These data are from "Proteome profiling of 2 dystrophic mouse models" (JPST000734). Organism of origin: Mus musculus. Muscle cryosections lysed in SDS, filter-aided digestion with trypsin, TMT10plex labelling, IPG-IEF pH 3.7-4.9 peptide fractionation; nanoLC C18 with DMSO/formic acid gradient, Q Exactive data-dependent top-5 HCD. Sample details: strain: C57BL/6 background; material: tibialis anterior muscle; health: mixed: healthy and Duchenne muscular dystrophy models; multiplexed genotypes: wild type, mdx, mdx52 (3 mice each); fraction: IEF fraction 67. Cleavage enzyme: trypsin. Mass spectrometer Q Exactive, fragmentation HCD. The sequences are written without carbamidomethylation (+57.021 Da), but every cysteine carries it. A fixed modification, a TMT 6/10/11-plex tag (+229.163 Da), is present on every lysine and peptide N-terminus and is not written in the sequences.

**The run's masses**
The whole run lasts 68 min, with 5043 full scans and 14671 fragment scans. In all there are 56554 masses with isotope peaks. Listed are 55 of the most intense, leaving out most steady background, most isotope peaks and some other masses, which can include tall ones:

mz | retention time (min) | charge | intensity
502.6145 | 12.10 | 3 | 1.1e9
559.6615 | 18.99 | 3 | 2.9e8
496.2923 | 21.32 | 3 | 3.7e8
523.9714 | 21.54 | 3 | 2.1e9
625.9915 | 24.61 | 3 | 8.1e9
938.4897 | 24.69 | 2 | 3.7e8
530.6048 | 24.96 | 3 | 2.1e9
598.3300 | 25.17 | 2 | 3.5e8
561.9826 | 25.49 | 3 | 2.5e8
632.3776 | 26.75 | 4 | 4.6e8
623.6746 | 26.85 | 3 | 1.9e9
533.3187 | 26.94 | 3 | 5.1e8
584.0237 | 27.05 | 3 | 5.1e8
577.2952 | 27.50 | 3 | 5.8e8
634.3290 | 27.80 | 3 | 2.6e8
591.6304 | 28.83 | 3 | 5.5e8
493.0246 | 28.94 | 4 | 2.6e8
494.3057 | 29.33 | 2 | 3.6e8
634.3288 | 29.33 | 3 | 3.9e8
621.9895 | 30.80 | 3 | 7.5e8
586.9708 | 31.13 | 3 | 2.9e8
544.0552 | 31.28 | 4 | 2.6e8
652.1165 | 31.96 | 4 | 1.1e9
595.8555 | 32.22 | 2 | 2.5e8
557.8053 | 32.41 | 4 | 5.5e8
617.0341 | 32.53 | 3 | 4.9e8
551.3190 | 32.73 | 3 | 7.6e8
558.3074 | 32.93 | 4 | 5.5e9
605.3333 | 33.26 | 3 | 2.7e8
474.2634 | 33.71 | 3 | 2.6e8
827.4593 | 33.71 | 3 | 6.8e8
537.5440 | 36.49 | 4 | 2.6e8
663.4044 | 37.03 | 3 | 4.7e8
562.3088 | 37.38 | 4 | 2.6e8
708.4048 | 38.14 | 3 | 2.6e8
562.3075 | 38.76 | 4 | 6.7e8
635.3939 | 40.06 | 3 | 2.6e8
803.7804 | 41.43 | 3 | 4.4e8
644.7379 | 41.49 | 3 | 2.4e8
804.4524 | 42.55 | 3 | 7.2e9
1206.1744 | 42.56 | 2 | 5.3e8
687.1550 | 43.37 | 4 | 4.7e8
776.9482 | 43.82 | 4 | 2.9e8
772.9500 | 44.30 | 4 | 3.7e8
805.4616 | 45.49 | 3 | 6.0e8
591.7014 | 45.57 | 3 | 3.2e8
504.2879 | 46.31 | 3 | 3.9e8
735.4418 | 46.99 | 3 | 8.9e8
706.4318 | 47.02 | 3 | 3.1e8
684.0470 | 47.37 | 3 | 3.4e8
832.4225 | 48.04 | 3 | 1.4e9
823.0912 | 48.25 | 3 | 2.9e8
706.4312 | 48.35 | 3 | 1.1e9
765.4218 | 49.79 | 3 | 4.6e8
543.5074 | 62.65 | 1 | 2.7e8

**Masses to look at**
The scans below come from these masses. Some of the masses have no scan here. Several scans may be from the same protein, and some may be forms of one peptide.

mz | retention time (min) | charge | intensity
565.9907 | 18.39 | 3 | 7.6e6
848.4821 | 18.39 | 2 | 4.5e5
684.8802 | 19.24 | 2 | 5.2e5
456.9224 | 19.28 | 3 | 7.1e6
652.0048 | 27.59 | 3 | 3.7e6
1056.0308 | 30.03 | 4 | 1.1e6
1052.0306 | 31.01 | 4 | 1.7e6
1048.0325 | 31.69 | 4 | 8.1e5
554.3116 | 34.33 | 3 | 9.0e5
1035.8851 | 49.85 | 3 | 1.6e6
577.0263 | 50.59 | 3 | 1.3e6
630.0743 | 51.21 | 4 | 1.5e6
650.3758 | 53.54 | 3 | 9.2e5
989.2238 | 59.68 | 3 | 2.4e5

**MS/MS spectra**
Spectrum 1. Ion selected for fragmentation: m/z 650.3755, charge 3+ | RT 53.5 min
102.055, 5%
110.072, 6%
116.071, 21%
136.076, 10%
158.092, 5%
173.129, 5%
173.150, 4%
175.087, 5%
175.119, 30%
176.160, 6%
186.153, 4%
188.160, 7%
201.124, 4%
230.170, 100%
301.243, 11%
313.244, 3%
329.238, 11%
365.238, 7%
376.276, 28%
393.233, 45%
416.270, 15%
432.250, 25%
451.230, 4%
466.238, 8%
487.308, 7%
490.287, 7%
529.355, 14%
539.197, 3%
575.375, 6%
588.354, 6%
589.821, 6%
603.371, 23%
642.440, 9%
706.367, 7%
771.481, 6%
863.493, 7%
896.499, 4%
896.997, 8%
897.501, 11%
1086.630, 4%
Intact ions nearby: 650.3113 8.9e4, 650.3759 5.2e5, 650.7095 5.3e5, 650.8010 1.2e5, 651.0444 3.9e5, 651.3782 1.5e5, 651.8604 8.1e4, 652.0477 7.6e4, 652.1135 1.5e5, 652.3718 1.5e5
What each peak is:
imm E 102.06
y1-NH3 158.09
y1 175.12
intact tag 230.17
a1 301.24
b1 329.24
b2 416.27
y4++ 432.25
b3 529.36
y7++ 589.82
b4 642.44
b5 771.48
y4 863.49
b8 1086.63
Peptide candidates: {"VSILESLDKW(ox)ER": 0.75}
From: cAMP-dependent protein kinase type I-alpha regulatory subunit (Prkar1a, Q9DBC7), if the peptide is right

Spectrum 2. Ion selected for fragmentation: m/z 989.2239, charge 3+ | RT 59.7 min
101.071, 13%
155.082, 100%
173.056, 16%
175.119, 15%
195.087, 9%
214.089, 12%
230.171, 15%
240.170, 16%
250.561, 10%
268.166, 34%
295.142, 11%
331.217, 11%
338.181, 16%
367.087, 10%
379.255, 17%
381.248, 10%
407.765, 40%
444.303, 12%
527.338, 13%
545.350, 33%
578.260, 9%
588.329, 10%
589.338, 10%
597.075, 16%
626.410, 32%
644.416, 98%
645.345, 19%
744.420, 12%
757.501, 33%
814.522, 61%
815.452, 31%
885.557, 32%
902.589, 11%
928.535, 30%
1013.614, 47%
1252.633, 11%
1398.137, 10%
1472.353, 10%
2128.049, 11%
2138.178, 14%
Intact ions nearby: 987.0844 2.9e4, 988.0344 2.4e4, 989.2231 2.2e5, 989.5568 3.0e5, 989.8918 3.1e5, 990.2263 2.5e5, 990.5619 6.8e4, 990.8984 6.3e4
What each peak is:
imm Q 101.07
internal PG 155.08
y1 175.12
internal GH 195.09
intact tag 230.17
internal PGL 268.17
b1 331.22
y2 338.18
internal PGLL 381.25
b2 444.30
b3-H2O 527.34
b3 545.35
y4 588.33
b4-H2O 626.41
b4 644.42
y5 645.35
y6 744.42
b5 757.50
b6 814.52
y7 815.45
b7 885.56
y8 928.54
b8 1013.61
Peptide candidates: {"TLTVLGAQPGLLSAEDLELAVGHLYR": 0.99}
From: MMS19 nucleotide excision repair protein homolog (Mms19, Q9D071)

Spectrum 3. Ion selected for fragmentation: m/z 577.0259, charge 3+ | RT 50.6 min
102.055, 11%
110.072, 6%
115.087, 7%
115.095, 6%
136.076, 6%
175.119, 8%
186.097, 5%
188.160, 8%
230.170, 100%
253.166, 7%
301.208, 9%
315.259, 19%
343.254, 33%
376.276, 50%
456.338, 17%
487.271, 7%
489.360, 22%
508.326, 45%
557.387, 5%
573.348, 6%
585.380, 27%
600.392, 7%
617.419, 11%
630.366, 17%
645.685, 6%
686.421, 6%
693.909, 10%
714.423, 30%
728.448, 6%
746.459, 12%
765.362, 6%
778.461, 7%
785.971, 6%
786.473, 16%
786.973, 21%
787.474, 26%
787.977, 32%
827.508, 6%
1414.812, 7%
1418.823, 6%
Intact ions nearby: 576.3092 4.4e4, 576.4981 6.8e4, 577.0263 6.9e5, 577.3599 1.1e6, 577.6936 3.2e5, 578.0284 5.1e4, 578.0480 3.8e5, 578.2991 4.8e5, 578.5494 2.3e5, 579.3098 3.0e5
What each peak is:
imm E 102.06
intact tag 230.17
a1 315.26
b1 343.25
y1 376.28
b2 456.34
y2 489.36
y6++ 508.33
a3 557.39
b3 585.38
y3-NH3 600.39
y3 617.42
y9++ 693.91
b4 714.42
y4-H2O 728.45
y4 746.46
b5 827.51
Peptide candidates: {"IIEELREQLK": 0.99}
From: Uveal autoantigen with coiled-coil domains and ankyrin repeats (Uaca, Q8CGB3)

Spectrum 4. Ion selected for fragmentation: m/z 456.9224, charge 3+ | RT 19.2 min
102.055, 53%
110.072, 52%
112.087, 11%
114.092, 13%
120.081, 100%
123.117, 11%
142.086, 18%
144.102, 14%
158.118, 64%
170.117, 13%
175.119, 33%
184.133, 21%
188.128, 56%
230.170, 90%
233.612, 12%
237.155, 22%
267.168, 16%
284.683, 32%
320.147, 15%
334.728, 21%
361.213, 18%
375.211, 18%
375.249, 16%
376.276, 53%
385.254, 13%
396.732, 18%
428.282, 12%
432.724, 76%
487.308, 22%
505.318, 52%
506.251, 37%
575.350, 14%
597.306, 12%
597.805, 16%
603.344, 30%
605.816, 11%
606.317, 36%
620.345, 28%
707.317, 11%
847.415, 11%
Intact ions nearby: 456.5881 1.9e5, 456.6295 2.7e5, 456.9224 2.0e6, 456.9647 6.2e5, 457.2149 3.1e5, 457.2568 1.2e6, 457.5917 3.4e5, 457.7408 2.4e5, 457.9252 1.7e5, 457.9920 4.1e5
What each peak is:
imm E 102.06
imm R-NH3 112.09
imm F 120.08
intact tag 230.17
b2++ 237.16
b4++ 375.21
y1 376.28
b5++ 432.72
y2-H2O 487.31
y2 505.32
b3-NH3 603.34
y3 620.35
b5-NH3 847.42
Peptide candidates: {"SRFEDEK": 0.95}
From: Nuclear mitotic apparatus protein 1 (Numa1, E9Q7G0)

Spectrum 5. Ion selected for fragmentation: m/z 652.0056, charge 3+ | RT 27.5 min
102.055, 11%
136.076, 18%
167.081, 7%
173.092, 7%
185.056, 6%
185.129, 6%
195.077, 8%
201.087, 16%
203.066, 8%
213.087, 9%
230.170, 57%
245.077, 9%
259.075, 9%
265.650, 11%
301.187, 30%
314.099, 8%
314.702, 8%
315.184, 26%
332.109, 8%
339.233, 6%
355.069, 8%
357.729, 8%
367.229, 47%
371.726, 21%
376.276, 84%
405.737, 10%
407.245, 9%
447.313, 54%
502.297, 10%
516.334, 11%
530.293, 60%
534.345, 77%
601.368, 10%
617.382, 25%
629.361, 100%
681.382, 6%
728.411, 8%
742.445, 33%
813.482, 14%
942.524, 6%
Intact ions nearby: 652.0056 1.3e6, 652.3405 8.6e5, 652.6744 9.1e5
What each peak is:
imm E 102.06
imm Y 136.08
internal AE-CO 173.09
internal SD-H2O 185.06
internal IA 185.13
internal AE 201.09
internal SD 203.07
intact tag 230.17
internal DE 245.08
b2++ 265.65
internal ESD-H2O 314.10
b3++ 315.18
internal ESD 332.11
a1 339.23
b1 367.23
b4++ 371.73
y1 376.28
b5++ 407.25
y2 447.31
a2 502.30
y3-H2O 516.33
b2 530.29
y3 534.35
a3 601.37
y4-CH4SO 617.38
b3 629.36
y4 681.38
b4 742.45
b5 813.48
b6 942.52
Peptide candidates: {"HYVIAESDEM(ox)SAK": 0.99}
From: UDP-N-acetylglucosamine transferase subunit ALG14 (Alg14, Q9D081)

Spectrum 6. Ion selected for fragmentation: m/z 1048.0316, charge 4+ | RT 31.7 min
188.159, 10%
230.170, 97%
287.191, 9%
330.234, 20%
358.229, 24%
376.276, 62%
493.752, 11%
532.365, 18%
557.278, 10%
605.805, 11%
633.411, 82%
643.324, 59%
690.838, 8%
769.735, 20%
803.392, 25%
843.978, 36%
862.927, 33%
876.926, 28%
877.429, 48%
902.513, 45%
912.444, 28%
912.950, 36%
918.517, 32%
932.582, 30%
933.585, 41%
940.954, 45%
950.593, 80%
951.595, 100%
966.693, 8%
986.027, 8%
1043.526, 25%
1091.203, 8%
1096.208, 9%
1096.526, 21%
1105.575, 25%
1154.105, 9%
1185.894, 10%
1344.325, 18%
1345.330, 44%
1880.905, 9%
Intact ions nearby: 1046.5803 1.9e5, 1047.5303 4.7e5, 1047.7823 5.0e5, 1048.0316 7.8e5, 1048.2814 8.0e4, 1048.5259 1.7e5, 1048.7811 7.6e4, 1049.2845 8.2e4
What each peak is:
intact tag 230.17
b1 287.19
a2 330.23
b2 358.23
y1 376.28
y3 532.37
b10++ 557.28
b11++ 605.81
y4 633.41
b5 643.32
b13++ 690.84
b16++ 803.39
y13++ 843.98
b17++ 876.93
b17++ isotope 877.43
y7 902.51
b18++ 912.44
b18++ isotope 912.95
b19++ 940.95
prec-H2O++++ 1043.53
b19 1880.91
Peptide candidates: {"GAP(ox)GDRGEAGPP(ox)GPAGFAGPPGADGQP(ox)GAKGEPGDTGVK": 0.25, "GAP(ox)GDRGEAGPP(ox)GPAGFAGPP(ox)GADGQPGAKGEPGDTGVK": 0.05}
From: Collagen alpha-1(I) chain (Col1a1, P11087), if the peptide is right

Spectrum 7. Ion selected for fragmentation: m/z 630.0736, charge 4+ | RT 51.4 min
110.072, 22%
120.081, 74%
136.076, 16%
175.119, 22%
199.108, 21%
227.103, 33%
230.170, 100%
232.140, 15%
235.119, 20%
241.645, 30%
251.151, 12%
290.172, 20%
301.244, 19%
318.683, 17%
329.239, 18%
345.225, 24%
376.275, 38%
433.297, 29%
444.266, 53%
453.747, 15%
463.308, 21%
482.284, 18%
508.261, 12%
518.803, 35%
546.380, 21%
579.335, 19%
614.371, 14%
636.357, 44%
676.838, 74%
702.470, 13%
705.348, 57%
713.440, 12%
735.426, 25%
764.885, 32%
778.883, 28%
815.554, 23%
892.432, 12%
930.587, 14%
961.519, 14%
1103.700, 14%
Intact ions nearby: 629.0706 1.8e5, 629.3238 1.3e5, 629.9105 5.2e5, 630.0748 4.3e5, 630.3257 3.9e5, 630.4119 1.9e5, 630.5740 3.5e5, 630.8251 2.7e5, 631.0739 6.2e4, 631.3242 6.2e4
What each peak is:
imm H 110.07
imm F 120.08
imm Y 136.08
y1 175.12
internal PE-CO 199.11
internal PE 227.10
intact tag 230.17
y2 232.14
internal PH 235.12
y4++ 241.65
internal HI 251.15
y5++ 290.17
y6++ 318.68
y3 345.23
b5++ 453.75
y4 482.28
b2 508.26
y5 579.34
y6 636.36
b8++ 676.84
b9++ 705.35
y7 735.43
b10++ 778.88
y9 961.52
Peptide candidates: {"YDRLEIW(diox)DGFPEVGPHIGR": 0.85}
From: Neuropilin-1 (Nrp1, P97333)

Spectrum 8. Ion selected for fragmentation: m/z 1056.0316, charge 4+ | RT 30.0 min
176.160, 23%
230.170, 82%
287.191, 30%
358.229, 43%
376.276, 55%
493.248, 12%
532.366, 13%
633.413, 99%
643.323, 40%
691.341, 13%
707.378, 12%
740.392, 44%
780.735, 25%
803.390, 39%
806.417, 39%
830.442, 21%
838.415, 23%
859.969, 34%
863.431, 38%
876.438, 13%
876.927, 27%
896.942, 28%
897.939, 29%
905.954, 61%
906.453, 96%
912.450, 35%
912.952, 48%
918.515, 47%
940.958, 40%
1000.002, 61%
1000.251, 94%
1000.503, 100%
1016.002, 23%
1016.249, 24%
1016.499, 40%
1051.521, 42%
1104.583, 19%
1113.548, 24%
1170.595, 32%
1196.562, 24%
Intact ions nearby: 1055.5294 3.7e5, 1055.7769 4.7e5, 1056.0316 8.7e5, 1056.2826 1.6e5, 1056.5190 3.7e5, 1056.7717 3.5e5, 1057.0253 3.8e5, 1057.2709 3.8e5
What each peak is:
intact tag 230.17
b1 287.19
b2 358.23
y1 376.28
b8++ 493.25
y3 532.37
y4 633.41
b5 643.32
b16++ 803.39
b17++ 876.93
b18++ 912.45
b18++ isotope 912.95
y7 918.52
b19++ 940.96
prec-H2O++++ 1051.52
b10 1113.55
Peptide candidates: {"GAP(ox)GDRGEAGPP(ox)GPAGFAGPP(ox)GADGQP(ox)GAKGEP(ox)GDTGVK": 0.30}
From: Collagen alpha-1(I) chain (Col1a1, P11087), if the peptide is right

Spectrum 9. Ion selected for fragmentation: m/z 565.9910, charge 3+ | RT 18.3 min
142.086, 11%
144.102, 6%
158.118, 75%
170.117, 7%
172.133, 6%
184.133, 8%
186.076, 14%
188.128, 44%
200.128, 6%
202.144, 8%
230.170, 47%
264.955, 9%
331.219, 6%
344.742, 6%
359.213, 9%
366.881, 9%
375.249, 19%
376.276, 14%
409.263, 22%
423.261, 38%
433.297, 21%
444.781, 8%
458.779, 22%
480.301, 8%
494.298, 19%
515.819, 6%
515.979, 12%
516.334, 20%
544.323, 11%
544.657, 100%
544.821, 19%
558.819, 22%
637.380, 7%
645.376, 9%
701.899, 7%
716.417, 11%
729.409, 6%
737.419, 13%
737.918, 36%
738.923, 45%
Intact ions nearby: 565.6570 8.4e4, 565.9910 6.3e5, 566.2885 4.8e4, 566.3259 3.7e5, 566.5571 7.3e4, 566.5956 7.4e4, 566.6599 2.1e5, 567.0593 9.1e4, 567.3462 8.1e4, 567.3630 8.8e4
What each peak is:
intact tag 230.17
a1 331.22
b1 359.21
y1 376.28
b3++ 423.26
y2 433.30
b4++ 458.78
b5++ 494.30
y3-CH4SO 516.33
prec-CH4SO+++ 544.66
b6++ 558.82
y4-CH4SO 645.38
y5-CH4SO 716.42
Peptide candidates: {"EKEAAEM(ox)GK": 0.99}
From: Elongation factor 1-alpha 2 (Eef1a2, P62631) (or a close relative)

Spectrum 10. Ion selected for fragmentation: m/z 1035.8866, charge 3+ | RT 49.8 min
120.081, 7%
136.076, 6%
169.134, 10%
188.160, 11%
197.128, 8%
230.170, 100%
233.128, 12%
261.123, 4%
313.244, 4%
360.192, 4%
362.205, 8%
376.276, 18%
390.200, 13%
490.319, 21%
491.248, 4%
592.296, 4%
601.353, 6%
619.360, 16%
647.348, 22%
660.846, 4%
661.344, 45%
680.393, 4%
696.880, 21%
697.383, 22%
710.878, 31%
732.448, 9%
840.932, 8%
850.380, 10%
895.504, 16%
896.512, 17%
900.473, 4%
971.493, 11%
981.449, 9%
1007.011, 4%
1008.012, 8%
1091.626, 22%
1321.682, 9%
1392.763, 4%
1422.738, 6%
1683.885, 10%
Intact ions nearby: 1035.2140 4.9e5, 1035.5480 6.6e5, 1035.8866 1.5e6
What each peak is:
imm F 120.08
imm Y 136.08
internal VP-CO 169.13
internal VP 197.13
intact tag 230.17
internal PY-CO 233.13
internal PY 261.12
internal VPY 360.19
a1 362.21
y1 376.28
b1 390.20
y2 490.32
b2 491.25
b3 592.30
y3-H2O 601.35
y3 619.36
b7++ 661.34
b8++ 710.88
y4 732.45
b10++ 840.93
b5 850.38
y5 895.50
y5 isotope 896.51
b12++ 971.49
b13++ 1007.01
y7 1091.63
b7 1321.68
y12 1683.89
Peptide candidates: {"CTTEENKVPYFNAPVYLENK at M+2": 0.99}
From: H/ACA ribonucleoprotein complex subunit 1 (Gar1, Q9CY66)

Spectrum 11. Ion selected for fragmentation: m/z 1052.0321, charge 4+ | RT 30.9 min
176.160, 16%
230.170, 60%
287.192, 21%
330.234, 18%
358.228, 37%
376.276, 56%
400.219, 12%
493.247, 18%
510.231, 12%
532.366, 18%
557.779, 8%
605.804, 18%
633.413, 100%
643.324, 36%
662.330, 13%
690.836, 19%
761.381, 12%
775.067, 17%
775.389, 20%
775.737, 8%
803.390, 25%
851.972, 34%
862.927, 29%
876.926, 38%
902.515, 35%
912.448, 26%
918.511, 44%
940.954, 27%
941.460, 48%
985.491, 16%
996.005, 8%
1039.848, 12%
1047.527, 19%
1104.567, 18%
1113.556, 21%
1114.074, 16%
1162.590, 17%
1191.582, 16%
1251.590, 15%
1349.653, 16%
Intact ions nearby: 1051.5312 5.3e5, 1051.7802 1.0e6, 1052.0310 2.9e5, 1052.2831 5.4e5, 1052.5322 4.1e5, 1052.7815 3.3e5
What each peak is:
intact tag 230.17
b1 287.19
a2 330.23
b2 358.23
y1 376.28
b6++ 400.22
b8++ 493.25
y3 532.37
b11++ 605.80
y4 633.41
b5 643.32
b12++ 662.33
b13++ 690.84
y20+++ 775.74
b16++ 803.39
y13++ 851.97
b17++ 876.93
b18++ 912.45
y7 918.51
b19++ 940.95
b19++ isotope 941.46
b8 985.49
prec-H2O++++ 1047.53
y9 1104.57
b10 1113.56
b35+++ 1191.58
Peptide candidates: {"GAP(ox)GDRGEAGPP(ox)GPAGFAGPPGADGQP(ox)GAKGEP(ox)GDTGVK": 0.65, "GAP(ox)GDRGEAGPP(ox)GPAGFAGPP(ox)GADGQPGAKGEP(ox)GDTGVK": 0.05}
From: Collagen alpha-1(I) chain (Col1a1, P11087), if the peptide is right

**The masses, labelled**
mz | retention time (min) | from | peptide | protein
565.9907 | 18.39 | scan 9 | EKEAAEM(ox)GK | Eef1a2 (or a close relative)
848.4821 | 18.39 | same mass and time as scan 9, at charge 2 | EKEAAEM(ox)GK | Eef1a2 (or a close relative)
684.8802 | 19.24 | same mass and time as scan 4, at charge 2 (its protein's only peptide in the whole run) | SRFEDEK | Numa1 (rests on one peptide)
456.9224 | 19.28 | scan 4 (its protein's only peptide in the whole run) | SRFEDEK | Numa1 (rests on one peptide)
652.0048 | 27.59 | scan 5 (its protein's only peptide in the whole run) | HYVIAESDEM(ox)SAK | Alg14 (rests on one peptide)
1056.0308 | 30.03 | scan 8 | GAP(ox)GDRGEAGPP(ox)GPAGFAGPP(ox)GADGQP(ox)GAKGEP(ox)GDTGVK (only a guess) | Col1a1, if the peptide is right
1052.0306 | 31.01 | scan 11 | GAP(ox)GDRGEAGPP(ox)GPAGFAGPPGADGQP(ox)GAKGEP(ox)GDTGVK (uncertain) | Col1a1, if the peptide is right
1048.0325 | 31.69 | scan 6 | GAP(ox)GDRGEAGPP(ox)GPAGFAGPPGADGQP(ox)GAKGEPGDTGVK (only a guess) | Col1a1, if the peptide is right
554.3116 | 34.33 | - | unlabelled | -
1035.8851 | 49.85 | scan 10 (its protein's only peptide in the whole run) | CTTEENKVPYFNAPVYLENK at M+2 | Gar1 (rests on one peptide)
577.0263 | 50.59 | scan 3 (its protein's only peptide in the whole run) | IIEELREQLK | Uaca (rests on one peptide)
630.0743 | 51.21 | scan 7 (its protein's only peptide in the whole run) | YDRLEIW(diox)DGFPEVGPHIGR | Nrp1 (rests on one peptide)
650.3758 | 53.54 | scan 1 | VSILESLDKW(ox)ER (uncertain) | Prkar1a, if the peptide is right
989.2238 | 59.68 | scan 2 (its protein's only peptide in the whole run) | TLTVLGAQPGLLSAEDLELAVGHLYR | Mms19 (rests on one peptide)